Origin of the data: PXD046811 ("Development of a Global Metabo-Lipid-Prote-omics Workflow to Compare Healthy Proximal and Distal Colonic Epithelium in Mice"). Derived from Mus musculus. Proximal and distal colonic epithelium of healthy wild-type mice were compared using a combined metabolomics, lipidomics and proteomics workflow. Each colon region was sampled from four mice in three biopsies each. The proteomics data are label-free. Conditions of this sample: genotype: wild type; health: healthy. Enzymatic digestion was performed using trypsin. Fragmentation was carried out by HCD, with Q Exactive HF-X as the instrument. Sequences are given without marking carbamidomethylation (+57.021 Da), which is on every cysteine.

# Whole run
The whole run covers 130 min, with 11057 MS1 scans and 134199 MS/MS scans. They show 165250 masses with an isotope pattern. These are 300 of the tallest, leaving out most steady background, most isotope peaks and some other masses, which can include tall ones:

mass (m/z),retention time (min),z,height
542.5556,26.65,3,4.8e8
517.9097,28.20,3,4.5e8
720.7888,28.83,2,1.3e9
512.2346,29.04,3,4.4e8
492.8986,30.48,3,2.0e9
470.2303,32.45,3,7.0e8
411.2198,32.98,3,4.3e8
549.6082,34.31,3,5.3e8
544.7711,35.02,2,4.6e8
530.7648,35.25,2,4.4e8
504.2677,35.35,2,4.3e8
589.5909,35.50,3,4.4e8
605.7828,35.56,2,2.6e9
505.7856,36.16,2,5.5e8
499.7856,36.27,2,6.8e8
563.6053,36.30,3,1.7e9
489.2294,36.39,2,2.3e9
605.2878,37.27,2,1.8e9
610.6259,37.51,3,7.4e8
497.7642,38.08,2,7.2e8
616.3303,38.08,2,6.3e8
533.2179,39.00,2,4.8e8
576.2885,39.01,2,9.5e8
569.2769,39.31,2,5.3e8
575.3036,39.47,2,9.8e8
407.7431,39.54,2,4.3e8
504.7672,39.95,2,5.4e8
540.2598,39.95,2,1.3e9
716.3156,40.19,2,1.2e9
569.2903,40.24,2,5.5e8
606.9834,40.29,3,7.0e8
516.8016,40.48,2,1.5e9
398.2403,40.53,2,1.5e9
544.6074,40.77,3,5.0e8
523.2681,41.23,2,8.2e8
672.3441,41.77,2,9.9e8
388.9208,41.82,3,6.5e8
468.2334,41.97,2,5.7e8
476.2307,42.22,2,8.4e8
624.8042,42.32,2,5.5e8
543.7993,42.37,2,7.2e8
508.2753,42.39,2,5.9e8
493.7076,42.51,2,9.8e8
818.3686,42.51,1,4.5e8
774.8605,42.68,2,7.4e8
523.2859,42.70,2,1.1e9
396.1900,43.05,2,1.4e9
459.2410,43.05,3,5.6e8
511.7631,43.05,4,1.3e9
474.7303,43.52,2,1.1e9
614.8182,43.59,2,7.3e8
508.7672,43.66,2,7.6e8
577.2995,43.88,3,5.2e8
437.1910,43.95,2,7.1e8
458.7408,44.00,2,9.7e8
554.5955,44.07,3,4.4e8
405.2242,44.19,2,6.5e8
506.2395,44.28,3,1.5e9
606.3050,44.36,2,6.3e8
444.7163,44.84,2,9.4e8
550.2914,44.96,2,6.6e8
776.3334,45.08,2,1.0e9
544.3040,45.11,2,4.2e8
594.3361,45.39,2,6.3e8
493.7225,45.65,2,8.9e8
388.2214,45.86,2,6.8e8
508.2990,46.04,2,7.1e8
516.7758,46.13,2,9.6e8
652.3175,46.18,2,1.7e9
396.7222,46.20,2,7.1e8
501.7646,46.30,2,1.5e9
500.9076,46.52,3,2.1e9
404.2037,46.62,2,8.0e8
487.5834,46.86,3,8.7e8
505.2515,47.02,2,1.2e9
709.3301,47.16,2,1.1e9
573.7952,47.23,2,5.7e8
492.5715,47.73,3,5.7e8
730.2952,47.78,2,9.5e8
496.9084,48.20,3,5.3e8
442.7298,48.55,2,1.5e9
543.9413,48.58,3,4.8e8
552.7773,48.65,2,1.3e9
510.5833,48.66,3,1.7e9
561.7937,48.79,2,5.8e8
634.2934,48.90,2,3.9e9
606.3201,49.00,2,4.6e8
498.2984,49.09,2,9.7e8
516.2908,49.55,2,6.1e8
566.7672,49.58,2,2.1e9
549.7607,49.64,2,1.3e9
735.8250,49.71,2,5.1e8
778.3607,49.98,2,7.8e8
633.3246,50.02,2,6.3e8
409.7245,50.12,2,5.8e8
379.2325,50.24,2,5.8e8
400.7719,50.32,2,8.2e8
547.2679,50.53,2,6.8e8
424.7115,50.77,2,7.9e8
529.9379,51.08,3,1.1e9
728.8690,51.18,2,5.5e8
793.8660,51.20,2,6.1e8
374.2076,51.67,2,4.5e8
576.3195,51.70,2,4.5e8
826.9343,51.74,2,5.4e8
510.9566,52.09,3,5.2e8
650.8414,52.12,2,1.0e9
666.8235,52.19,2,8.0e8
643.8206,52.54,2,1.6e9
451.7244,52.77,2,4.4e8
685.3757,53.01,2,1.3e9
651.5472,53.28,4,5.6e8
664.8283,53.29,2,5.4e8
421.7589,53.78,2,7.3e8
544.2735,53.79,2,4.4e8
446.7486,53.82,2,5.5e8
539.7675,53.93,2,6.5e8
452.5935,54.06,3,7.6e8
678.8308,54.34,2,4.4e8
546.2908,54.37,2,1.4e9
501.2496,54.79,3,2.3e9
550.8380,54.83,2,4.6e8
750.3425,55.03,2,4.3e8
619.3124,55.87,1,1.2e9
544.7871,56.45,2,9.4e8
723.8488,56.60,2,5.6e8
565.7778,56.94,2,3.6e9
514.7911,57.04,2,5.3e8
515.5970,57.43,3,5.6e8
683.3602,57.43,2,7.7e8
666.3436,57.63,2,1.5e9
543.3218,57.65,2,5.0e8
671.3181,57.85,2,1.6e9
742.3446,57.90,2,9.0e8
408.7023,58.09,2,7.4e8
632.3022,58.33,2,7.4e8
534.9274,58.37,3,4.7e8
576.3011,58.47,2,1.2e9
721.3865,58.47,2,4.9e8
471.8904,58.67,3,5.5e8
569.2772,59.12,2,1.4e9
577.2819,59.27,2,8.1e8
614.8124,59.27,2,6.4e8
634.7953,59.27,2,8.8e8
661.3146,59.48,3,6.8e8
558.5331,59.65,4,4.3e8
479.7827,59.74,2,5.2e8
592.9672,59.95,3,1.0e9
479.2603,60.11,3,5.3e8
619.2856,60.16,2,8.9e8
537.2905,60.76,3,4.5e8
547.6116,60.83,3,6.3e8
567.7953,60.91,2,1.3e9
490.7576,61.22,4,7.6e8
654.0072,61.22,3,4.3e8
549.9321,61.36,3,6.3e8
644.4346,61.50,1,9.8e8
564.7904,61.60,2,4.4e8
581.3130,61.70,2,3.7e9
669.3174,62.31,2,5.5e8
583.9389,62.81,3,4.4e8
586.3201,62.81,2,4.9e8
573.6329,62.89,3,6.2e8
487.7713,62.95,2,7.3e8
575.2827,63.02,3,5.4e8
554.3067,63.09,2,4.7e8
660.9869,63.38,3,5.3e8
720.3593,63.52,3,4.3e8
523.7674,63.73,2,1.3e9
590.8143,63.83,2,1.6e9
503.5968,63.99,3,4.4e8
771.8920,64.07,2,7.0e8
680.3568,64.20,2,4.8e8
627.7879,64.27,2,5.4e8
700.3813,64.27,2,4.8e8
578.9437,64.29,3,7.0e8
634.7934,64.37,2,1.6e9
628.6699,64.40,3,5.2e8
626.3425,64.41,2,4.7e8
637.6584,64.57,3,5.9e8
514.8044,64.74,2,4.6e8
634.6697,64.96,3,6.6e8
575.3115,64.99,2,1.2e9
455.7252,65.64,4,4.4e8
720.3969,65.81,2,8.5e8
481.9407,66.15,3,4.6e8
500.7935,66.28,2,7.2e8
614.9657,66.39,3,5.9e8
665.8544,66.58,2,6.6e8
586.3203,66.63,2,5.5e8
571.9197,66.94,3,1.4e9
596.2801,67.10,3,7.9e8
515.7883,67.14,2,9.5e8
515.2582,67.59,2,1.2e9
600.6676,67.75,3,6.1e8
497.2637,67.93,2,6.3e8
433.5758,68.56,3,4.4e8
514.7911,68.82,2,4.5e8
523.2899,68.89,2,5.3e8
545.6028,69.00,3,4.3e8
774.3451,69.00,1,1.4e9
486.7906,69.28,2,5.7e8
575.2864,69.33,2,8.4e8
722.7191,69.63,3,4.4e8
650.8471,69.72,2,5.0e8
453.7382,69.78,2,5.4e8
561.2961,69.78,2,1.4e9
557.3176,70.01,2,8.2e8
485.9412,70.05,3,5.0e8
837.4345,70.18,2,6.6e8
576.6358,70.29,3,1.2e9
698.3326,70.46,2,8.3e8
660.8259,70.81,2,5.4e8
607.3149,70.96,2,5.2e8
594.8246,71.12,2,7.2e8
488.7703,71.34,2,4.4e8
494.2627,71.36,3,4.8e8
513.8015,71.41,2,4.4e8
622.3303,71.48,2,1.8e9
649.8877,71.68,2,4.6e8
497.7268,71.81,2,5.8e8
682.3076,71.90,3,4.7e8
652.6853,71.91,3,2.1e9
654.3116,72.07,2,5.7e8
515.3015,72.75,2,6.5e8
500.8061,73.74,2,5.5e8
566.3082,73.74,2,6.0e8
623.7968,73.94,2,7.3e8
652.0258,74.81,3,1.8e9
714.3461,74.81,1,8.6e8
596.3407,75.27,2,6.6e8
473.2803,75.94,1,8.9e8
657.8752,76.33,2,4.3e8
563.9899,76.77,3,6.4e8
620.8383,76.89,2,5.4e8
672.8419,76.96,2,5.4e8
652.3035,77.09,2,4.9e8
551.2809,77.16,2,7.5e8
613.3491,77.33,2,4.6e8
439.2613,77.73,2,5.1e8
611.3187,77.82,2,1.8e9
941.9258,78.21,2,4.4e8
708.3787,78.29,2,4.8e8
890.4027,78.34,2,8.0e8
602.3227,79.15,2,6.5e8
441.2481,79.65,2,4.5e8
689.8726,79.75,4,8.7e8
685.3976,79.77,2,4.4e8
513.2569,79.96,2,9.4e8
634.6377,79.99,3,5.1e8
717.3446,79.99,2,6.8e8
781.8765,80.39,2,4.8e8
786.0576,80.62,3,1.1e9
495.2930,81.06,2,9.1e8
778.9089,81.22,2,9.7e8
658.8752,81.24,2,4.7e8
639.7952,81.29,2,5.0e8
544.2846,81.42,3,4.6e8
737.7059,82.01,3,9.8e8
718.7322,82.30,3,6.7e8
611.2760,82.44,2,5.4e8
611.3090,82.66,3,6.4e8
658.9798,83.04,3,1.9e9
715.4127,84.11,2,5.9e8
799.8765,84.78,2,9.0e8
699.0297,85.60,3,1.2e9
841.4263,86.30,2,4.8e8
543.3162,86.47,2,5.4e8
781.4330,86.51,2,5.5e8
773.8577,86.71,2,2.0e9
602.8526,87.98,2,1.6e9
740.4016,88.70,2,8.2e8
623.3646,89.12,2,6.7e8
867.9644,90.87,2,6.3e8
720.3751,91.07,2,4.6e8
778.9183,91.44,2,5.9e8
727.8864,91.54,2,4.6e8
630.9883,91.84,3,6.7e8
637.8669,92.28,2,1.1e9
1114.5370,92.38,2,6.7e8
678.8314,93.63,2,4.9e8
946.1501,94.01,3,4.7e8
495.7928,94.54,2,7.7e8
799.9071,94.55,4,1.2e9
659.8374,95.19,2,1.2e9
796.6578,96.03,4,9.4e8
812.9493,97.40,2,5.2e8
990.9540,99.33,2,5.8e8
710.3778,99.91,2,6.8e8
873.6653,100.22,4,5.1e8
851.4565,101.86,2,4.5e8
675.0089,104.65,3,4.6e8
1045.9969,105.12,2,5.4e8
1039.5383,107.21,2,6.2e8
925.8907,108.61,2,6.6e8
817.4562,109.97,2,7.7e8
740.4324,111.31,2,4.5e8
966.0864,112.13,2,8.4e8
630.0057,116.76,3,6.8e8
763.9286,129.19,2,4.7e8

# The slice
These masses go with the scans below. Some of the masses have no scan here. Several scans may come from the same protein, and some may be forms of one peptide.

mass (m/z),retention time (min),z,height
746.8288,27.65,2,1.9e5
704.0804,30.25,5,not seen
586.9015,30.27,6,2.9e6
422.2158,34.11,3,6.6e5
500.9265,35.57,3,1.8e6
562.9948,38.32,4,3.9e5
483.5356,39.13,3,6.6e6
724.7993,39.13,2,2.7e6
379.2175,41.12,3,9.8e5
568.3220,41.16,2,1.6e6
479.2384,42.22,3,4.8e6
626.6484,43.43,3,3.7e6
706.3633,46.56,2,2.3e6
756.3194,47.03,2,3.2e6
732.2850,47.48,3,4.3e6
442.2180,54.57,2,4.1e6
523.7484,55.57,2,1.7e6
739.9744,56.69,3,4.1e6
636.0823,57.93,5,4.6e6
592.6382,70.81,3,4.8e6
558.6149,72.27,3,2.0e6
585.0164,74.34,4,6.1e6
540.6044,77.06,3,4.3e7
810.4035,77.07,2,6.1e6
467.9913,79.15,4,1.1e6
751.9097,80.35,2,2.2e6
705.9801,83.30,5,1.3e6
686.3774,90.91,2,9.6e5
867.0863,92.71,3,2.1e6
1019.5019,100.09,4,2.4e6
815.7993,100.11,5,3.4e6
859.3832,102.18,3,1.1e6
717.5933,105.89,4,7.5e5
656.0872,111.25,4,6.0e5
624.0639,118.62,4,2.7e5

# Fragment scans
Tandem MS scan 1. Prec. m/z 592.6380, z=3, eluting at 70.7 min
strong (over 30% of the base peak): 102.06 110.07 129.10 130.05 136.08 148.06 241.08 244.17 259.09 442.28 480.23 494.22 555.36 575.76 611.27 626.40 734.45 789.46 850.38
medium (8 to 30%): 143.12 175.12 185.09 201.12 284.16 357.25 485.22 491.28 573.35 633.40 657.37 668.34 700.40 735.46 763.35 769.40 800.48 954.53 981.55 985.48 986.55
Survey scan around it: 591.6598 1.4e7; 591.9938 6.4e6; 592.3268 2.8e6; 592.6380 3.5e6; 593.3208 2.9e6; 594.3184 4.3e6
Fragment assignments:
| m/z | ion |
|---|---|
| 102.06 | imm E |
| 110.07 | imm H |
| 136.08 | imm Y |
| 175.12 | y1 |
| 442.28 | y4 |
| 485.22 | b7-H2O++ |
| 494.22 | b7++ |
| 555.36 | y5 |
| 575.76 | b8++ |
| 611.27 | b9++ |
| 626.40 | y6 |
| 763.35 | b5 |
| 789.46 | y7 |
| 850.38 | b6 |
Likeliest peptide: RQWYESHYALPLGR
Estimated confidence: 0.99
From: Small ribosomal subunit protein eS8 (Rps8, P62242)

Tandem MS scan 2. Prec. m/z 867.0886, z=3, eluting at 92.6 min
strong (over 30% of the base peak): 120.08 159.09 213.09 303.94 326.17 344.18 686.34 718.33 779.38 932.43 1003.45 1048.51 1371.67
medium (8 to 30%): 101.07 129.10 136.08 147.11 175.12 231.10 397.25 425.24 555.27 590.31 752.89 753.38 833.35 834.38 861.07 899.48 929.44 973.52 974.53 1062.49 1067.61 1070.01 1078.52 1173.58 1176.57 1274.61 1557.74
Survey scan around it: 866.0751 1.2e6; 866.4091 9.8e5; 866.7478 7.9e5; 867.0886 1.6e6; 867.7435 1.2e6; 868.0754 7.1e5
Fragment assignments:
| m/z | ion |
|---|---|
| 101.07 | imm Q |
| 136.08 | imm Y |
| 159.09 | imm W |
| 175.12 | y1 |
| 213.09 | b2-H2O |
| 231.10 | b2 |
| 326.17 | b3-H2O |
| 344.18 | b3 |
| 425.24 | b4-H2O |
| 555.27 | y4 |
| 686.34 | y12++ |
| 718.33 | y5 |
| 779.38 | y13++ |
| 833.35 | y6 |
| 932.43 | y7 |
| 1003.45 | y8 |
| 1070.01 | y18-H2O++ |
| 1173.58 | y10 |
| 1176.57 | y20-NH3++ |
| 1274.61 | y11 |
| 1371.67 | y12 |
| 1557.74 | y13 |
Likeliest peptide: ETLVQ[+0.9840]DNIQWPTGLAVDYHNER
Estimated confidence: 0.50
Runners-up: ETLVQDNIQWPTGLAVDYHNER isolated at M+1 (prob. 0.40); ETLVQDN[+0.9840]IQWPTGLAVDYHNER (prob. 0.05)
From: Prolow-density lipoprotein receptor-related protein 1 (Lrp1, Q91ZX7)

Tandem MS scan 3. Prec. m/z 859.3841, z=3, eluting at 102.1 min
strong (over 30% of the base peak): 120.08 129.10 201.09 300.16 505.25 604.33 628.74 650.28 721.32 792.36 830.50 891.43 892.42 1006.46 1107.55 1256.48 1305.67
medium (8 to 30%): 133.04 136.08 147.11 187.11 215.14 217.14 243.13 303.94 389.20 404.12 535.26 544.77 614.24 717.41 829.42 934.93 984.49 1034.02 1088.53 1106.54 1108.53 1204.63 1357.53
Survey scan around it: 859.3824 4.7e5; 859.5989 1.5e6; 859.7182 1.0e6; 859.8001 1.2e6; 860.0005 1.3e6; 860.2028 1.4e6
Fragment assignments:
| m/z | ion |
|---|---|
| 120.08 | imm F |
| 129.10 | y1-H2O |
| 133.04 | imm C(cam) |
| 136.08 | imm Y |
| 147.11 | y1 |
| 300.16 | int. EGL |
| 544.77 | b10-H2O++ |
| 614.24 | y4 |
| 628.74 | y9++ |
| 892.42 | b8 |
| 1088.53 | b10-H2O |
| 1106.54 | b10 |
| 1256.48 | y9 |
| 1357.53 | y10 |
Likeliest peptide: EKGYDEGLLTLTPEDWDFCCK
Estimated confidence: 0.90
From: 5'-nucleotidase domain-containing protein 1 (Nt5dc1, Q8C5P5)
Probably co-isolated: MIKPFFHSLCDKYSNVVFLEVDVDDCQDVAADCEVK (5+, m/z 859.40): y4 535.26, y5 650.28, y6 721.32, y7 792.36, y8 891.43, y9 1006.46

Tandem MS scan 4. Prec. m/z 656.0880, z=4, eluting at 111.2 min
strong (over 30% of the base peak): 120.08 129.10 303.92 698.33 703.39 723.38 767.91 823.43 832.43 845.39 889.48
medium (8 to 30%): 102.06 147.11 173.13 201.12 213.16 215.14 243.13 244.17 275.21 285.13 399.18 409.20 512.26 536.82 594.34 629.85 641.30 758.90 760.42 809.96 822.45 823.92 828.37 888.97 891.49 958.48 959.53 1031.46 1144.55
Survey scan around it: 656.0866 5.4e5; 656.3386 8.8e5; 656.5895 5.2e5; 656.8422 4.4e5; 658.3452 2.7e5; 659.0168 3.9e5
Fragment assignments:
| m/z | ion |
|---|---|
| 102.06 | imm E |
| 120.08 | imm F |
| 129.10 | y1-H2O |
| 147.11 | y1 |
| 215.14 | int. LE-CO |
| 243.13 | int. LE |
| 275.21 | y2 |
| 285.13 | b2 |
| 399.18 | b3 |
| 512.26 | b4 |
| 536.82 | y9++ |
| 594.34 | y10++ |
| 629.85 | y11++ |
| 641.30 | b5 |
| 698.33 | b6 |
| 703.39 | y12++ |
| 758.90 | y13-H2O++ |
| 760.42 | y6 |
| 767.91 | y13++ |
| 823.43 | y14-H2O++ |
| 823.92 | y14-NH3++ |
| 828.37 | b7-NH3 |
| 832.43 | y14++ |
| 845.39 | b7 |
| 888.97 | y15++ |
| 889.48 | y15++ iso1 |
| 958.48 | b8 |
Likeliest peptide: FHNLEGFLEEFADIAKEDQIKK
Estimated confidence: 0.99
From: Chromodomain-helicase-DNA-binding protein 4 (Chd4, Q6PDQ2)

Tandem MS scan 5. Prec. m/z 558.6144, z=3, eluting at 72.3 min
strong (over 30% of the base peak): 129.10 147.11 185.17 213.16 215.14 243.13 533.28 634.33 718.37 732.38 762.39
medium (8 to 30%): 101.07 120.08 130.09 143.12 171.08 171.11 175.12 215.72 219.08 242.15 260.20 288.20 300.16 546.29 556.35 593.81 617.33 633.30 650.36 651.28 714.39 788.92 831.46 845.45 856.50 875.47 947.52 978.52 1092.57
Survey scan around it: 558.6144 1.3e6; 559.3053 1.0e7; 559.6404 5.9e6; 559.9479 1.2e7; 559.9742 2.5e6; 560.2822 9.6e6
Fragment assignments:
| m/z | ion |
|---|---|
| 101.07 | imm Q |
| 120.08 | imm F |
| 129.10 | y1-H2O |
| 130.09 | y1-NH3 |
| 147.11 | y1 |
| 219.08 | a2 |
| 260.20 | y2 |
| 593.81 | y9++ |
| 650.36 | y10++ |
| 651.28 | b10++ |
| 714.39 | y11++ |
Likeliest peptide: DMQLHREDFEIIK
Estimated confidence: 0.99
From: Serine/threonine-protein kinase MRCK beta (Cdc42bpb, Q7TT50)
Probably co-isolated: VLAGDKNFITAEELR (3+, m/z 559.31): y1 175.12, b2 213.16, y2 288.20, y4 546.29, y5 617.33, y6 718.37, y7 831.46, b8 845.45, y8 978.52, y9 1092.57

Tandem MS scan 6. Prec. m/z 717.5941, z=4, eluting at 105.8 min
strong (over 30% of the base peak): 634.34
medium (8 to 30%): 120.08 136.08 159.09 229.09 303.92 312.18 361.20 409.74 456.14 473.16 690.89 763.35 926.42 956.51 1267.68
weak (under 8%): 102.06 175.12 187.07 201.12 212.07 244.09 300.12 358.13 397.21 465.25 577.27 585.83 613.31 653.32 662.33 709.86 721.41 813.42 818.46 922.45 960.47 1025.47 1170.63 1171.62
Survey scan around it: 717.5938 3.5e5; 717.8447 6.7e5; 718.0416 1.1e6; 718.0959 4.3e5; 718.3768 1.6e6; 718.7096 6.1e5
Fragment assignments:
| m/z | ion |
|---|---|
| 102.06 | imm E |
| 120.08 | imm F |
| 136.08 | imm Y |
| 159.09 | imm W |
| 175.12 | y1 |
| 244.09 | int. GGE |
| 361.20 | y2 |
| 577.27 | y4 |
| 653.32 | b12-H2O++ |
| 662.33 | b12++ |
| 709.86 | b13-H2O++ |
| 763.35 | y5 |
| 926.42 | y6 |
| 1025.47 | y7 |
Likeliest peptide: GHEFLSHPFAVTLYGGEVYWTDWR
Estimated confidence: 0.90
From: Prolow-density lipoprotein receptor-related protein 1 (Lrp1, Q91ZX7)
Probably co-isolated: NNEDVSIIPPLFTVSVDHR (3+, m/z 718.04): b2 229.09, y2 312.18, b3 358.13, b4 473.16, y5 613.31, y7 813.42, y10 1170.63, y11 1267.68

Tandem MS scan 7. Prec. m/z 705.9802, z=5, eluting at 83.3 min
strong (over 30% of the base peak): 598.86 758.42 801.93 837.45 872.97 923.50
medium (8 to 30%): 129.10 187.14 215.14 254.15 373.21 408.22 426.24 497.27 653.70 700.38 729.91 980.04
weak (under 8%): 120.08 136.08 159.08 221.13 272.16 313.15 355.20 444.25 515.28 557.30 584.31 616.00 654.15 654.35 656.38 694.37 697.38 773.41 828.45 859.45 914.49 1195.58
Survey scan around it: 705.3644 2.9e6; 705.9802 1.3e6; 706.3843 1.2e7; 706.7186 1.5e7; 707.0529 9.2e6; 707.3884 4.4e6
Fragment assignments:
| m/z | ion |
|---|---|
| 120.08 | imm F |
| 129.10 | y1-H2O |
| 136.08 | imm Y |
| 515.28 | y5-H2O |
| 923.50 | y8 |
Likeliest peptide: IFHVTDNAVIKPGTPLYAAHFRPGQYVDVTAK
Estimated confidence: 0.60
From: Large ribosomal subunit protein uL3m (Mrpl3, Q99N95), if the peptide is right

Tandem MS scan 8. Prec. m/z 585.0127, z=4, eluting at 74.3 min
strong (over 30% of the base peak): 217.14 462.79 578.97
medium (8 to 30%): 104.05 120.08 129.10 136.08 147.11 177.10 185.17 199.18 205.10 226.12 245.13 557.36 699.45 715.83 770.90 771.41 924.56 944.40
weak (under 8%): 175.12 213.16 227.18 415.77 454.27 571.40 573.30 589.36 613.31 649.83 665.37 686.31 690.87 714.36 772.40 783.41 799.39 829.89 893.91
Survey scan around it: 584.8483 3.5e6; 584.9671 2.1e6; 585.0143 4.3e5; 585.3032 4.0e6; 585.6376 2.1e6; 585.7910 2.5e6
Fragment assignments:
| m/z | ion |
|---|---|
| 104.05 | imm M |
| 120.08 | imm F |
| 175.12 | y1 |
| 177.10 | a2 |
| 205.10 | b2 |
| 686.31 | y5 |
| 715.83 | y11++ |
| 799.39 | y6 |
| 829.89 | y13++ |
| 893.91 | y15++ |
Likeliest peptide: GFMTNGADIDECKVIHDVCR
Estimated confidence: 0.90
From: Fibrillin-1 (Fbn1, Q61554)

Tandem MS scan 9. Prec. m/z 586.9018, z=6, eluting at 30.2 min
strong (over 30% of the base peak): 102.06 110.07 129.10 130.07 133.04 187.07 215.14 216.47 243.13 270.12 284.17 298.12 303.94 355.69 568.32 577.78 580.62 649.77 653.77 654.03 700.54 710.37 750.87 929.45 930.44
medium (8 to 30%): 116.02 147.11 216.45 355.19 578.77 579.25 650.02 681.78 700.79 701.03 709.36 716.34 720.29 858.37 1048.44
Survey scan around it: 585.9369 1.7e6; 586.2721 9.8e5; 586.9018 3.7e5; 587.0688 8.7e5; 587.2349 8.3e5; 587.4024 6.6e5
Fragment assignments:
| m/z | ion |
|---|---|
| 102.06 | imm E |
| 110.07 | imm H |
| 129.10 | y1-H2O |
| 133.04 | imm C(cam) |
| 147.11 | y1 |
| 284.17 | y2 |
| 298.12 | b2-NH3 |
| 716.34 | y12++ |
| 858.37 | y7 |
Likeliest peptide: QWECDGENDCHDHSDEAPKNPHCTSPEHK
Estimated confidence: 0.60
From: Prolow-density lipoprotein receptor-related protein 1 (Lrp1, Q91ZX7), if the peptide is right

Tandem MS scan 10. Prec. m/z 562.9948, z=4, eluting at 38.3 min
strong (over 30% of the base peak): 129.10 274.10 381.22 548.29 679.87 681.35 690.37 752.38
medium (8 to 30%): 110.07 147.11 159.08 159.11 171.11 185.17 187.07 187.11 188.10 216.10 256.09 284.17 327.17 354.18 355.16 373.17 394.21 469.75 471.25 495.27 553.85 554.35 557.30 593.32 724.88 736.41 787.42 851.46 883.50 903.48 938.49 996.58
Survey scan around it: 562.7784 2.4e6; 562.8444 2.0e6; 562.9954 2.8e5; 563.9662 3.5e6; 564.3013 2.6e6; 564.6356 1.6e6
Fragment assignments:
| m/z | ion |
|---|---|
| 110.07 | imm H |
| 327.17 | b4-NH3 |
Likeliest peptide: GKTGCTDINECEIGAHNCGR
Estimated confidence: 0.45
Runners-up: VAGGGTAGGDRWEGEDEDEDVK (prob. 0.15)
Different peptides fit this precursor.
From: Fibrillin-1 (Fbn1, Q61554), if the peptide is right
Probably co-isolated: ADSVAWNPHK (2+, m/z 562.78): y1 147.11, b2 187.07, b3 274.10, y2 284.17, b4 373.17, y3 381.22, y4 495.27, y5 681.35, y6 752.38, y7 851.46, y8 938.49

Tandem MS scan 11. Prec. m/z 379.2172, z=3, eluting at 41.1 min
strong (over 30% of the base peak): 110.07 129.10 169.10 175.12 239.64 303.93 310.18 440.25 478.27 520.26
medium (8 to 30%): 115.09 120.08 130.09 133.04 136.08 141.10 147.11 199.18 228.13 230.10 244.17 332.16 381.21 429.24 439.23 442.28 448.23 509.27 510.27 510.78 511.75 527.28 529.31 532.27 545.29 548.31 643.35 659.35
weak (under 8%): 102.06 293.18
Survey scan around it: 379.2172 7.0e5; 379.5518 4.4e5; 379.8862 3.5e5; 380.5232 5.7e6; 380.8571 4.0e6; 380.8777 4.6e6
Fragment assignments:
| m/z | ion |
|---|---|
| 129.10 | y1-H2O |
| 130.09 | y1-NH3 |
| 136.08 | imm Y |
| 147.11 | y1 |
| 239.64 | y4++ |
| 310.18 | y2 |
| 332.16 | int. PAY |
| 381.21 | y3 |
| 478.27 | y4 |
| 527.28 | b5-H2O |
| 545.29 | b5 |
Likeliest peptide: IKDSTLPAYK
Estimated confidence: 0.99
From: Large ribosomal subunit protein uL3m (Mrpl3, Q99N95)

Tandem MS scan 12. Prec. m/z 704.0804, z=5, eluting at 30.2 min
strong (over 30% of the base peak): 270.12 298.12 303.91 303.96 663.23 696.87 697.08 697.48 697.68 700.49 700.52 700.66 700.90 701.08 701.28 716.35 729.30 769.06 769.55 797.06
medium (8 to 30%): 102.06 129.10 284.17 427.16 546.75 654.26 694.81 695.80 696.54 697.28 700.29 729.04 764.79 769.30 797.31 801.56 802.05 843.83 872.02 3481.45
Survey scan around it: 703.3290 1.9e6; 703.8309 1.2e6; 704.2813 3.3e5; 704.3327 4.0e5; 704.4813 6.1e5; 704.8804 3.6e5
Fragment assignments:
| m/z | ion |
|---|---|
| 102.06 | imm E |
| 129.10 | y1-H2O |
| 284.17 | y2 |
| 298.12 | b2-NH3 |
| 427.16 | b3-NH3 |
| 546.75 | y9++ |
| 700.49 | precursor-H2O^5 |
| 716.35 | y12++ |
Likeliest peptide: QWECDGENDCHDHSDEAPKNPHCTSPEHK
Estimated confidence: 0.60
From: Prolow-density lipoprotein receptor-related protein 1 (Lrp1, Q91ZX7), if the peptide is right

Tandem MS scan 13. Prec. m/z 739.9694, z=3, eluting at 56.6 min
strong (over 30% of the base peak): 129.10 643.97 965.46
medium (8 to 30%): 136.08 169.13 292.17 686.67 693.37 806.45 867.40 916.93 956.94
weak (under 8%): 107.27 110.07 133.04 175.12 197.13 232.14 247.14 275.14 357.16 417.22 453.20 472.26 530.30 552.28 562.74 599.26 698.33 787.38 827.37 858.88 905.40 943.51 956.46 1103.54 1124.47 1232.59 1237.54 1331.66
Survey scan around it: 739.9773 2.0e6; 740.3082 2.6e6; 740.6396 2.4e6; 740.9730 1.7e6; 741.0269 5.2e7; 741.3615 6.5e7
Fragment assignments:
| m/z | ion |
|---|---|
| 133.04 | imm C(cam) |
| 136.08 | imm Y |
| 175.12 | y1 |
| 232.14 | y2 |
| 453.20 | y8++ |
| 905.40 | y8 |
Likeliest peptide: YCKDINECETPGICMN[+0.9840]GR
Estimated confidence: 0.30
From: Fibrillin-1 (Fbn1, Q61554), if the peptide is right

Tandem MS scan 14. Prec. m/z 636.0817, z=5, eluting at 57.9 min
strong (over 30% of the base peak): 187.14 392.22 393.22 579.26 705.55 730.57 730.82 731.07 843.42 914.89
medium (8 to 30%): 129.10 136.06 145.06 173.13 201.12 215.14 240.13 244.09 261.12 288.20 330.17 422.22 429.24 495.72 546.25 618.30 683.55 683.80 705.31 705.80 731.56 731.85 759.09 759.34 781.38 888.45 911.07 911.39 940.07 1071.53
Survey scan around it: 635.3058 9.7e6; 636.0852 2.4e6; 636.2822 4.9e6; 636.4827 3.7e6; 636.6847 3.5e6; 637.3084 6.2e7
Fragment assignments: none made
Likeliest peptide: none found

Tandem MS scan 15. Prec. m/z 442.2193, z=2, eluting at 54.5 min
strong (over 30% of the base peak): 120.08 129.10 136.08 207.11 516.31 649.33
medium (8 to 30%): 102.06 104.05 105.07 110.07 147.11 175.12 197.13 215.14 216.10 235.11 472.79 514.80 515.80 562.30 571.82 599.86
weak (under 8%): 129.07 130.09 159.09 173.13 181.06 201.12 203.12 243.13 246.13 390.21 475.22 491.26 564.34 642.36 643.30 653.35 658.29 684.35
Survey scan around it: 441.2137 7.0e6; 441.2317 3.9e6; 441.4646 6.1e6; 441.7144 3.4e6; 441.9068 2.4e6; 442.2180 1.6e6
Fragment assignments:
| m/z | ion |
|---|---|
| 120.08 | imm F |
| 129.10 | y1-H2O |
| 130.09 | y1-NH3 |
| 147.11 | y1 |
| 159.09 | imm W |
| 207.11 | a2 |
| 235.11 | b2 |
| 390.21 | y3 |
| 491.26 | y4 |
| 562.30 | y5 |
| 649.33 | y6 |
Likeliest peptide: SFSATGWK
Estimated confidence: 0.99
From: Kynurenine--oxoglutarate transaminase 1 (Kyat1, Q8BTY1)

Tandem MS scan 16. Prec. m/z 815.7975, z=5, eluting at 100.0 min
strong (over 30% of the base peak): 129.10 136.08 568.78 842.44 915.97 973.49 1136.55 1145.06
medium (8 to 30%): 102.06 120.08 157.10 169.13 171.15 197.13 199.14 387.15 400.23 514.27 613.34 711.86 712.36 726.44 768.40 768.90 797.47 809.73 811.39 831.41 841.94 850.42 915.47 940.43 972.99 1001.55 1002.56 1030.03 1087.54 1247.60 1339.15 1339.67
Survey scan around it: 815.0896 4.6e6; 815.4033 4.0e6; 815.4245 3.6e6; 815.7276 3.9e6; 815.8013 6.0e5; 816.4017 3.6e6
Fragment assignments:
| m/z | ion |
|---|---|
| 102.06 | imm E |
| 120.08 | imm F |
| 129.10 | y1-H2O |
| 136.08 | imm Y |
| 568.78 | y10++ |
| 811.39 | y7 |
| 940.43 | y8 |
| 1136.55 | y10 |
| 1339.15 | b26++ |
Likeliest peptide: SKGHGFITPADGGPDIFLHISDVEGEYVPVEGDEVTYK
Estimated confidence: 0.60
From: Calcium-regulated heat stable protein 1 (Carhsp1, Q9CR86), if the peptide is right
Probably co-isolated: QLISTHFAPGDFQGFALVNPQR (3+, m/z 815.10): y3 400.23, y4 514.27, y5 613.34, y7 797.47, y9 1001.55

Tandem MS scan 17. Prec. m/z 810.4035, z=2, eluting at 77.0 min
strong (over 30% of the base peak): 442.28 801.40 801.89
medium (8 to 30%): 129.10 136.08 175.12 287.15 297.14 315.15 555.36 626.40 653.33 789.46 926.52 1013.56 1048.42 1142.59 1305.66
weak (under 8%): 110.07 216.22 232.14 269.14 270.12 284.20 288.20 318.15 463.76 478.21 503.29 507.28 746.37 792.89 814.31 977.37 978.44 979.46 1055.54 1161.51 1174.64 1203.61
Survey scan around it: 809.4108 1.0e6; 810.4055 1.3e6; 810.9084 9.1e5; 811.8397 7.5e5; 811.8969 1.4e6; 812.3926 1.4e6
Relative to scan 1, the neutral mass is about 156.10 Da lighter. The peaks in common include scan 1's y1, y4, y5, y6 and y7.
Fragment assignments:
| m/z | ion |
|---|---|
| 110.07 | imm H |
| 136.08 | imm Y |
| 175.12 | y1 |
| 232.14 | y2 |
| 287.15 | a2 |
| 297.14 | b2-H2O |
| 315.15 | b2 |
| 442.28 | y4 |
| 463.76 | y8++ |
| 478.21 | b3 |
| 507.28 | y9++ |
| 555.36 | y5 |
| 626.40 | y6 |
| 653.33 | y11++ |
| 746.37 | y12++ |
| 789.46 | y7 |
| 801.40 | precursor-H2O++ |
| 801.89 | precursor-NH3++ |
| 814.31 | b6-NH3 |
| 926.52 | y8 |
| 977.37 | b7-NH3 |
| 1013.56 | y9 |
| 1048.42 | b8-NH3 |
| 1142.59 | y10 |
| 1161.51 | b9-NH3 |
| 1305.66 | y11 |
Likeliest peptide: QWYESHYALPLGR
Estimated confidence: 0.99
From: Small ribosomal subunit protein eS8 (Rps8, P62242)

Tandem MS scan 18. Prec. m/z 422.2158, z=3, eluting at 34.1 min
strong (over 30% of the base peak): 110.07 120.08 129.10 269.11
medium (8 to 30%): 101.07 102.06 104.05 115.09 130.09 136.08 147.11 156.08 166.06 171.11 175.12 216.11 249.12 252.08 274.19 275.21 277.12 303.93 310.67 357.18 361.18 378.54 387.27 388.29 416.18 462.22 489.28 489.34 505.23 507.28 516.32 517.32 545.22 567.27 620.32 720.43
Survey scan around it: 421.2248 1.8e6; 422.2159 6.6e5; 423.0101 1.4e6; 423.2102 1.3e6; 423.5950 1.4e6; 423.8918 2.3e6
Fragment assignments:
| m/z | ion |
|---|---|
| 102.06 | imm E |
| 104.05 | imm M |
| 110.07 | imm H |
| 120.08 | imm F |
| 129.10 | y1-H2O |
| 130.09 | y1-NH3 |
| 147.11 | y1 |
| 269.11 | b2 |
| 275.21 | y2 |
| 378.54 | y10+++ |
| 388.29 | y3 |
| 416.18 | b3 |
| 489.34 | y4 |
| 545.22 | b4 |
| 720.43 | y7 |
Likeliest peptide: MHFESGSTLKK
Estimated confidence: 0.99
From: Ubiquitin carboxyl-terminal hydrolase isozyme L3 (Uchl3, Q9JKB1)

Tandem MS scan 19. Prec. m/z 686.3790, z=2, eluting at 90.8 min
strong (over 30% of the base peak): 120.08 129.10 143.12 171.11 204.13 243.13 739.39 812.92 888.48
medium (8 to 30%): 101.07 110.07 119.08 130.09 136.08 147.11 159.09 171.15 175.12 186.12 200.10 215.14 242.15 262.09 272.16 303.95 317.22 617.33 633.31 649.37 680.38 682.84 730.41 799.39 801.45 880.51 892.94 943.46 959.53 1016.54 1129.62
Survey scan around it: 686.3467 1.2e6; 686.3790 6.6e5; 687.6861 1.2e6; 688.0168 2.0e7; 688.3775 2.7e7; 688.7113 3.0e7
Fragment assignments:
| m/z | ion |
|---|---|
| 101.07 | imm Q |
| 175.12 | y1 |
| 215.14 | a2 |
| 243.13 | b2 |
| 617.33 | y5 |
| 730.41 | y6 |
| 801.45 | y7 |
| 888.48 | y8 |
| 1016.54 | y9 |
| 1129.62 | y10 |
Likeliest peptide: LELQSALEAEIR
Estimated confidence: 0.99
From: Serine/threonine-protein kinase MRCK beta (Cdc42bpb, Q7TT50) (or a close relative)

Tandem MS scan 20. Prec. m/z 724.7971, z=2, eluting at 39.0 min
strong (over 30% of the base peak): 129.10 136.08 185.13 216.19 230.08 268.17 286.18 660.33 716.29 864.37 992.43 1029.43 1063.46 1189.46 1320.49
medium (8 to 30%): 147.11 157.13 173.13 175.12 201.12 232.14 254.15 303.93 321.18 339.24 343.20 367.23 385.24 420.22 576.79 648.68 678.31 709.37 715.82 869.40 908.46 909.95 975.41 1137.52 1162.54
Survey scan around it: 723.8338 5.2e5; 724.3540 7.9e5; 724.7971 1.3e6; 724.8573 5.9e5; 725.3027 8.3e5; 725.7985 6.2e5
Fragment assignments:
| m/z | ion |
|---|---|
| 136.08 | imm Y |
| 175.12 | y1 |
| 232.14 | y2 |
| 709.37 | y6 |
| 716.29 | precursor-NH3++ |
| 869.40 | y7 |
| 1029.43 | y8 |
| 1189.46 | y9 |
| 1320.49 | y10 |
Likeliest peptide: KMCCCSYNIGR
Estimated confidence: 0.99
From: Fibrillin-1 (Fbn1, Q61554)
Probably co-isolated: LATVAQGEEESASR (2+, m/z 724.36): b2 185.13, b3 286.18, b4 385.24, y4 420.22, y8 864.37, y9 992.43, y10 1063.46, y11 1162.54

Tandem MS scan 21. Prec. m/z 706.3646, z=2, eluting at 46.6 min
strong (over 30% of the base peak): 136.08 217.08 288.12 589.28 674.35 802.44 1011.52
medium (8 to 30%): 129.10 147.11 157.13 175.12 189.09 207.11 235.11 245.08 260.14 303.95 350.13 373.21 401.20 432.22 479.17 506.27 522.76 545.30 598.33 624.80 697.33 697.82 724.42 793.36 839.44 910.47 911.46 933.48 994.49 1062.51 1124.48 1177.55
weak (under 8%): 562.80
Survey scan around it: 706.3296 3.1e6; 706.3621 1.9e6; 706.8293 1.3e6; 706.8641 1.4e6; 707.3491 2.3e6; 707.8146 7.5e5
Fragment assignments:
| m/z | ion |
|---|---|
| 129.10 | y1-H2O |
| 147.11 | y1 |
| 189.09 | a2 |
| 217.08 | b2 |
| 288.12 | b3 |
| 373.21 | a4 |
| 401.20 | b4 |
| 506.27 | y9++ |
| 562.80 | y10++ |
| 598.33 | y11++ |
| 624.80 | b12-NH3++ |
| 724.42 | y6 |
| 839.44 | y7 |
| 910.47 | y8 |
| 994.49 | y9-NH3 |
| 1011.52 | y9 |
Likeliest peptide: SEAITADVNHNLK
Estimated confidence: 0.99
From: UDP-N-acetylhexosamine pyrophosphorylase (Uap1, Q91YN5)

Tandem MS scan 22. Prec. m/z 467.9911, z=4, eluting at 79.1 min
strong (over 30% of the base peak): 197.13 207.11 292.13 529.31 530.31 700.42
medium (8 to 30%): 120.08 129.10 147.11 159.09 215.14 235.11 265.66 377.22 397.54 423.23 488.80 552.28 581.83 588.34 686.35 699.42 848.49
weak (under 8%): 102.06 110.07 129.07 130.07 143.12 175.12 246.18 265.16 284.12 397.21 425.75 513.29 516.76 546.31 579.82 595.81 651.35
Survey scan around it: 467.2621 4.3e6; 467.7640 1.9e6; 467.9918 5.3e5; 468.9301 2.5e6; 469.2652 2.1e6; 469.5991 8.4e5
Fragment assignments:
| m/z | ion |
|---|---|
| 102.06 | imm E |
| 110.07 | imm H |
| 120.08 | imm F |
| 159.09 | imm W |
| 175.12 | y1 |
| 423.23 | y3 |
| 516.76 | b9++ |
| 552.28 | y4 |
| 651.35 | y5 |
Likeliest peptide: RLEGIDHNPWVEFTR
Estimated confidence: 0.90
From: Kynurenine--oxoglutarate transaminase 1 (Kyat1, Q8BTY1)

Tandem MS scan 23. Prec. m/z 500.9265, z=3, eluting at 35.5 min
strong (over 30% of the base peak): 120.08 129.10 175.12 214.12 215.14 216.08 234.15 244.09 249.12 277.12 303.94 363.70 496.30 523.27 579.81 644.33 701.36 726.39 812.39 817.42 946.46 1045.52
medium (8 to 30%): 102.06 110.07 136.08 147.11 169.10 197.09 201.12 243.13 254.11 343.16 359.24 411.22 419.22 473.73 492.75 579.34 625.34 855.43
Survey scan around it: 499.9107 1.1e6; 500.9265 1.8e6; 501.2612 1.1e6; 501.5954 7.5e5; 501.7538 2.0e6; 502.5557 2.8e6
Fragment assignments:
| m/z | ion |
|---|---|
| 102.06 | imm E |
| 129.10 | y1-H2O |
| 147.11 | y1 |
| 197.09 | b2-NH3 |
| 214.12 | b2 |
| 234.15 | y2 |
| 343.16 | b3 |
| 473.73 | y8++ |
| 523.27 | y9++ |
| 579.81 | y10++ |
| 644.33 | y11++ |
| 701.36 | y12++ |
| 817.42 | y7 |
| 946.46 | y8 |
| 1045.52 | y9 |
Likeliest peptide: VNEIVETNRPDSK
Estimated confidence: 0.99
From: 26S proteasome non-ATPase regulatory subunit 6 (Psmd6, Q99JI4)
Probably co-isolated: FETEHALR (2+, m/z 501.76): y1 175.12, b2 277.12, y3 359.24, y4 496.30, y5 625.34, y6 726.39, y7 855.43

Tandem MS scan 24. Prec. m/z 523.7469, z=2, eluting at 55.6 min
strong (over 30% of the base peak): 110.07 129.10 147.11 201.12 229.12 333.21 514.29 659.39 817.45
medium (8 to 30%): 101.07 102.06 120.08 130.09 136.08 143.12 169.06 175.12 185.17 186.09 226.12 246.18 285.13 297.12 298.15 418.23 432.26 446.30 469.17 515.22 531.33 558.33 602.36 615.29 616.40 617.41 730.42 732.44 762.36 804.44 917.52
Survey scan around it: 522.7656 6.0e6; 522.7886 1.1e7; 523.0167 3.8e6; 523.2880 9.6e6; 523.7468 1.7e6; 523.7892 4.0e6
Fragment assignments:
| m/z | ion |
|---|---|
| 110.07 | imm H |
| 120.08 | imm F |
| 129.10 | y1-H2O |
| 130.09 | y1-NH3 |
| 147.11 | y1 |
| 285.13 | b2 |
| 515.22 | precursor-NH3++ |
| 615.29 | y6 |
| 762.36 | y7 |
Likeliest peptide: FHFPGPCGK
Estimated confidence: 0.90
From: NAD-dependent protein deacylase sirtuin-5, mitochondrial (Sirt5, Q8K2C6)

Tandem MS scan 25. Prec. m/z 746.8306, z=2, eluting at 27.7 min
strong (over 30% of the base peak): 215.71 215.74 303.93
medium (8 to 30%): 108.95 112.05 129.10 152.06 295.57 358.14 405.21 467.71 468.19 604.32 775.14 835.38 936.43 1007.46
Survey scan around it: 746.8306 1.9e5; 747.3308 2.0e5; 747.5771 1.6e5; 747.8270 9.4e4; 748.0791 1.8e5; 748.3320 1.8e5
Fragment assignments:
| m/z | ion |
|---|---|
| 129.10 | y1-H2O |
| 358.14 | b4 |
| 405.21 | y4 |
| 468.19 | b6-H2O |
| 835.38 | y8 |
| 936.43 | y9 |
| 1007.46 | y10 |
Likeliest peptide: [+42.0106]-SGNGGAATTAEENGSK
Estimated confidence: 0.90
From: Porphobilinogen deaminase (Hmbs, P22907)

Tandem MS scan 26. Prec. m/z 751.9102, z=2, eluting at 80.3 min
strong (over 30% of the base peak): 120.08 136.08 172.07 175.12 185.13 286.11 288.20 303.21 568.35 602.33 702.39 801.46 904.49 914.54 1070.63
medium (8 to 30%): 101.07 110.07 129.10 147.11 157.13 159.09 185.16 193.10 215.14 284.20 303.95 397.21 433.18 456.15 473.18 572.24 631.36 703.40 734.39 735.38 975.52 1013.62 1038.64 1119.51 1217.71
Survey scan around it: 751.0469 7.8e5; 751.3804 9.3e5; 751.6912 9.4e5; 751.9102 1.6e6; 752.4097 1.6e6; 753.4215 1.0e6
Fragment assignments:
| m/z | ion |
|---|---|
| 120.08 | imm F |
| 172.07 | b2 |
| 175.12 | y1 |
| 284.20 | int. LVA |
| 286.11 | b3 |
| 433.18 | b4 |
| 473.18 | b5-NH3 |
| 572.24 | b6-NH3 |
| 631.36 | y6 |
| 702.39 | y7 |
| 801.46 | y8 |
| 914.54 | y9 |
| 1013.62 | y10 |
| 1070.63 | y11 |
| 1217.71 | y12 |
Likeliest peptide: NGNFGVLVATNVAAR
Estimated confidence: 0.99
From: Nucleolar RNA helicase 2 (Ddx21, Q9JIK5)

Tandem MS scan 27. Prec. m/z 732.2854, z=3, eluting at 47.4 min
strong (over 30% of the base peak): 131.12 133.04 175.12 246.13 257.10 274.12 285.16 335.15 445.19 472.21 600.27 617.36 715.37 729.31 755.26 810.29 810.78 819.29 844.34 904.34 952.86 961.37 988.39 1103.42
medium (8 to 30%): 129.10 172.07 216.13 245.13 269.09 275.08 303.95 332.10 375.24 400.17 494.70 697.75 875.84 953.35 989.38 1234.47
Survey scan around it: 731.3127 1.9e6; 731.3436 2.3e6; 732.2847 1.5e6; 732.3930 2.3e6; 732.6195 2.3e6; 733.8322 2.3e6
Fragment assignments:
| m/z | ion |
|---|---|
| 133.04 | imm C(cam) |
| 172.07 | int. NG |
| 175.12 | y1 |
| 246.13 | a2 |
| 274.12 | b2 |
| 275.08 | int. CN |
| 285.16 | int. NGI |
| 332.10 | int. CNG |
| 335.15 | y2 |
| 445.19 | b4 |
| 472.21 | y3 |
| 494.70 | y9++ |
| 600.27 | y5 |
| 697.75 | y12++ |
| 729.31 | y6 |
| 755.26 | y13++ |
| 810.29 | y14-H2O++ |
| 810.78 | y14-NH3++ |
| 819.29 | y14++ |
| 844.34 | y7 |
| 875.84 | y15++ |
| 904.34 | y16++ |
| 952.86 | y17-NH3++ |
| 988.39 | y9 |
| 1103.42 | y10 |
Likeliest peptide: LCNGIQDCMDGSDEGAHCR
Estimated confidence: 0.99
From: Prolow-density lipoprotein receptor-related protein 1 (Lrp1, Q91ZX7)

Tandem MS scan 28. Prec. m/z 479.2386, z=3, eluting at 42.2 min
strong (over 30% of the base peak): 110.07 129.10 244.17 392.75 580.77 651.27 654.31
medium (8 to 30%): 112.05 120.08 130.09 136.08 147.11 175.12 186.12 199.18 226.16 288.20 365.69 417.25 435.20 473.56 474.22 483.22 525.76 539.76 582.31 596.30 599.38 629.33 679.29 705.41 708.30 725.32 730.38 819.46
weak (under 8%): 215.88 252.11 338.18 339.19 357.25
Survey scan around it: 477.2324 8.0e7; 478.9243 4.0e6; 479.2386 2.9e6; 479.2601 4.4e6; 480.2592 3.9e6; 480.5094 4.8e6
Fragment assignments:
| m/z | ion |
|---|---|
| 120.08 | imm F |
| 175.12 | y1 |
| 288.20 | y2 |
| 417.25 | y3 |
| 473.56 | precursor-NH3+++ |
| 580.77 | y9++ |
| 629.33 | y5 |
| 654.31 | y10++ |
Likeliest peptide: KFMERDPDELR
Estimated confidence: 0.99
From: Ubiquitin carboxyl-terminal hydrolase isozyme L3 (Uchl3, Q9JKB1) (or a close relative)
Probably co-isolated: YRDTDGKELLPK (3+, m/z 478.93): y1 147.11, y2 244.17, y3 357.25, b3 435.20, y5 599.38, b5 651.27, b6 708.30

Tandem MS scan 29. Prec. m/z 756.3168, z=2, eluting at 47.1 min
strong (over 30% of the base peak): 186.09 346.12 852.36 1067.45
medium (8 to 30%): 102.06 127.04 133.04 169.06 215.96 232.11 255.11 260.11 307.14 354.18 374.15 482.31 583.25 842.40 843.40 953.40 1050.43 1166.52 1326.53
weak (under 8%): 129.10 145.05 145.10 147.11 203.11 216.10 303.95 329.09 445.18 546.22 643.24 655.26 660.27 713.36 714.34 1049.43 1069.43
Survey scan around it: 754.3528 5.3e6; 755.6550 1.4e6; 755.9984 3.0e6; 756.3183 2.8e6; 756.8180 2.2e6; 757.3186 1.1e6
Fragment assignments:
| m/z | ion |
|---|---|
| 102.06 | imm E |
| 129.10 | y1-H2O |
| 133.04 | imm C(cam) |
| 147.11 | y1 |
| 169.06 | b2-NH3 |
| 186.09 | b2 |
| 216.10 | int. NT |
| 232.11 | int. CV-CO |
| 260.11 | int. CV |
| 307.14 | y2 |
| 329.09 | b3-NH3 |
| 346.12 | b3 |
| 374.15 | int. CVN |
| 445.18 | b4 |
| 546.22 | int. PGDFE |
| 583.25 | y4 |
| 655.26 | y11-NH3++ |
| 852.36 | y7 |
| 953.40 | y8 |
| 1049.43 | y9-H2O |
| 1050.43 | y9-NH3 |
| 1067.45 | y9 |
| 1166.52 | y10 |
Likeliest peptide: GQCVNTPGDFECK
Estimated confidence: 0.99
From: Fibrillin-1 (Fbn1, Q61554)

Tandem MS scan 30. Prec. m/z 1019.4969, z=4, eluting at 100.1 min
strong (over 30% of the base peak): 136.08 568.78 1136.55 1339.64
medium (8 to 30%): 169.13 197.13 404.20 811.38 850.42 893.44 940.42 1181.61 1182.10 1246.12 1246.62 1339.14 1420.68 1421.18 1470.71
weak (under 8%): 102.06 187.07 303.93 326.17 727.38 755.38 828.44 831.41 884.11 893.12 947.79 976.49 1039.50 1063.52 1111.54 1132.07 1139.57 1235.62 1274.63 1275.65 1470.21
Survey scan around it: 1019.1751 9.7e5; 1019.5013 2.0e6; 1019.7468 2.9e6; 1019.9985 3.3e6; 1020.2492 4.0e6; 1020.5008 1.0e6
Fragment assignments:
| m/z | ion |
|---|---|
| 102.06 | imm E |
| 136.08 | imm Y |
| 169.13 | int. VP-CO |
| 187.07 | int. AD |
| 197.13 | int. VP |
| 326.17 | int. PDI |
| 568.78 | y10++ |
| 727.38 | b7 |
| 811.38 | y7 |
| 828.44 | b8 |
| 940.42 | y8 |
| 1039.50 | y9 |
| 1111.54 | b11 |
| 1132.07 | b22++ |
| 1136.55 | y10 |
| 1181.61 | b23++ |
| 1235.62 | y11 |
| 1246.12 | b24++ |
| 1246.62 | b24++ iso1 |
| 1274.63 | b25++ |
| 1339.14 | b26++ |
| 1339.64 | b26++ iso1 |
| 1420.68 | b27++ |
| 1421.18 | b27++ iso1 |
| 1470.21 | b28++ |
| 1470.71 | b28++ iso1 |
Likeliest peptide: SKGHGFITPADGGPDIFLHISDVEGEYVPVEGDEVTYK
Estimated confidence: 0.90
From: Calcium-regulated heat stable protein 1 (Carhsp1, Q9CR86)

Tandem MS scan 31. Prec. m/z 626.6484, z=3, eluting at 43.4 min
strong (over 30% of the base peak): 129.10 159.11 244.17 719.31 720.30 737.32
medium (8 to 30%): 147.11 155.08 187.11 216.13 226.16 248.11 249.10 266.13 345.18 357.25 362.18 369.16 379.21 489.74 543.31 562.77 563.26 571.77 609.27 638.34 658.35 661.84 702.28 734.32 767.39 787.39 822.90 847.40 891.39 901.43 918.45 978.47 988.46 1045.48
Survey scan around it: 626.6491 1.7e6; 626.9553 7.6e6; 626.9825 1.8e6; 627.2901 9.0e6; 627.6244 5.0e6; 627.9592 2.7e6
Fragment assignments:
| m/z | ion |
|---|---|
| 216.13 | b2 |
| 345.18 | b3 |
| 661.84 | y12++ |
| 734.32 | y6 |
| 767.39 | y14++ |
| 822.90 | y15-H2O++ |
| 847.40 | b8 |
| 901.43 | y8-NH3 |
| 918.45 | y8 |
Likeliest peptide: SKEPNPGHLAIAQCEAR
Estimated confidence: 0.90
From: NAD-dependent protein deacylase sirtuin-5, mitochondrial (Sirt5, Q8K2C6)

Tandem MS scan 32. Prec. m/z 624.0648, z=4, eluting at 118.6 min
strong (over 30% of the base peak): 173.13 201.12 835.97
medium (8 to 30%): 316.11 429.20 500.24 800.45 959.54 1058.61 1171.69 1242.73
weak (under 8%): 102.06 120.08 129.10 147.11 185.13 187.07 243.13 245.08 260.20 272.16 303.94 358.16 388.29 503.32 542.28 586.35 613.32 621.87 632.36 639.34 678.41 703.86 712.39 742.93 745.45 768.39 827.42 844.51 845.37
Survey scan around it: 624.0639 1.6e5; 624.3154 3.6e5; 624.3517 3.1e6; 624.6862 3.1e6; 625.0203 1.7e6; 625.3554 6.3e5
Compared with scan 4, the neutral mass is about 128.09 Da lighter. Shared peaks include that scan's y1. Shifted by that mass, divided by the ion's charge: scan 4's y12++ to 639.34 (y11++ here), y13++ to 703.86 (y12++ here), y14++ to 768.39 (y13++ here).
Fragment assignments:
| m/z | ion |
|---|---|
| 102.06 | imm E |
| 120.08 | imm F |
| 129.10 | y1-H2O |
| 147.11 | y1 |
| 260.20 | y2 |
| 639.34 | y11++ |
| 703.86 | y12++ |
| 768.39 | y13++ |
Likeliest peptide: FHNLEGFLEEFADIAKEDQIK
Estimated confidence: 0.90
From: Chromodomain-helicase-DNA-binding protein 4 (Chd4, Q6PDQ2)
Probably co-isolated: SLADELALVDVLEDKLK (3+, m/z 624.35): b2 201.12, b3 272.16, y3 388.29, y4 503.32, y5 632.36, y6 745.45, y7 844.51, y8 959.54, y9 1058.61, y10 1171.69, y11 1242.73

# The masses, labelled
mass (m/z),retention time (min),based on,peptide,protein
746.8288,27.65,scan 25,[+42.0106]-SGNGGAATTAEENGSK,Hmbs
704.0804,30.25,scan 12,QWECDGENDCHDHSDEAPKNPHCTSPEHK (uncertain),"Lrp1, if the peptide is right"
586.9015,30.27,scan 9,QWECDGENDCHDHSDEAPKNPHCTSPEHK (uncertain),"Lrp1, if the peptide is right"
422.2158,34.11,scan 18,MHFESGSTLKK,Uchl3
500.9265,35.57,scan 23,VNEIVETNRPDSK,Psmd6
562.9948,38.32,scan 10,GKTGCTDINECEIGAHNCGR (only a guess),"Fbn1, if the peptide is right"
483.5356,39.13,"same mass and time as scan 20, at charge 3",KMCCCSYNIGR,Fbn1
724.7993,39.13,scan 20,KMCCCSYNIGR,Fbn1
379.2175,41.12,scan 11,IKDSTLPAYK,Mrpl3
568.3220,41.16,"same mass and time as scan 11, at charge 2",IKDSTLPAYK,Mrpl3
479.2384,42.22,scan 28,KFMERDPDELR,Uchl3 (or a close relative)
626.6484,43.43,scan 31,SKEPNPGHLAIAQCEAR,Sirt5
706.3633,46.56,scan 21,SEAITADVNHNLK,Uap1
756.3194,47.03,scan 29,GQCVNTPGDFECK,Fbn1
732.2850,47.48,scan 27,LCNGIQDCMDGSDEGAHCR,Lrp1
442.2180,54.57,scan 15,SFSATGWK,Kyat1
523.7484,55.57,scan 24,FHFPGPCGK,Sirt5
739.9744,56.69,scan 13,YCKDINECETPGICMN[+0.9840]GR (only a guess),"Fbn1, if the peptide is right"
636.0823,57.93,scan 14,unlabelled,-
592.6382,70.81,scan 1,RQWYESHYALPLGR,Rps8
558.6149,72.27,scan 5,DMQLHREDFEIIK,Cdc42bpb
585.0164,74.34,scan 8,GFMTNGADIDECKVIHDVCR,Fbn1
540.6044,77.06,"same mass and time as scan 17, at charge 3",QWYESHYALPLGR,Rps8
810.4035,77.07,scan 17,QWYESHYALPLGR,Rps8
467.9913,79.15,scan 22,RLEGIDHNPWVEFTR,Kyat1
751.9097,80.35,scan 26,NGNFGVLVATNVAAR,Ddx21
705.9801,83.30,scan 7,IFHVTDNAVIKPGTPLYAAHFRPGQYVDVTAK (uncertain),"Mrpl3, if the peptide is right"
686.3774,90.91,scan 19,LELQSALEAEIR,Cdc42bpb (or a close relative)
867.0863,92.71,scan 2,ETLVQ[+0.9840]DNIQWPTGLAVDYHNER (modification uncertain),Lrp1
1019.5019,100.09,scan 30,SKGHGFITPADGGPDIFLHISDVEGEYVPVEGDEVTYK,Carhsp1
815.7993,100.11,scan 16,SKGHGFITPADGGPDIFLHISDVEGEYVPVEGDEVTYK (uncertain),"Carhsp1, if the peptide is right"
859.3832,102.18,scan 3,EKGYDEGLLTLTPEDWDFCCK,Nt5dc1
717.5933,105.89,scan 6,GHEFLSHPFAVTLYGGEVYWTDWR,Lrp1
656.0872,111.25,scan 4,FHNLEGFLEEFADIAKEDQIKK,Chd4
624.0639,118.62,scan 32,FHNLEGFLEEFADIAKEDQIK,Chd4

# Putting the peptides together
- Scans 1 and 17: 2 peptides of Small ribosomal subunit protein eS8 (Rps8, P62242). These scans cover residues 110-123 of its 208 residues.
- Scans 2, 6 and 27: 3 peptides of Prolow-density lipoprotein receptor-related protein 1 (Lrp1, Q91ZX7). These scans cover residues 92-110, 1475-1498 and 4038-4059 of its 4545 residues. Scans 9 and 12 may belong here too.
- Scans 4 and 32: 2 peptides of Chromodomain-helicase-DNA-binding protein 4 (Chd4, Q6PDQ2). These scans cover residues 917-938 of its 1915 residues.
- Scans 5 and 19: 2 peptides of Serine/threonine-protein kinase MRCK beta (Cdc42bpb, Q7TT50). These scans cover residues 68-80 and 877-888 of its 1713 residues. 1 of the peptides could also come from a close relative.
- Scans 8, 20 and 29: 3 peptides of Fibrillin-1 (Fbn1, Q61554). These scans cover residues 1086-1098, 1719-1729 and 2397-2416 of its 2873 residues. Scans 10 and 13 may belong here too.
- Scans 15 and 22: 2 peptides of Kynurenine--oxoglutarate transaminase 1 (Kyat1, Q8BTY1). These scans cover residues 9-23 and 248-255 of its 424 residues.
- Scans 18 and 28: 2 peptides of Ubiquitin carboxyl-terminal hydrolase isozyme L3 (Uchl3, Q9JKB1). These scans cover residues 111-121 and 211-221 of its 230 residues. 1 of the peptides could also come from a close relative.
- Scans 24 and 31: 2 peptides of NAD-dependent protein deacylase sirtuin-5, mitochondrial (Sirt5, Q8K2C6). These scans cover residues 111-127 and 287-295 of its 310 residues.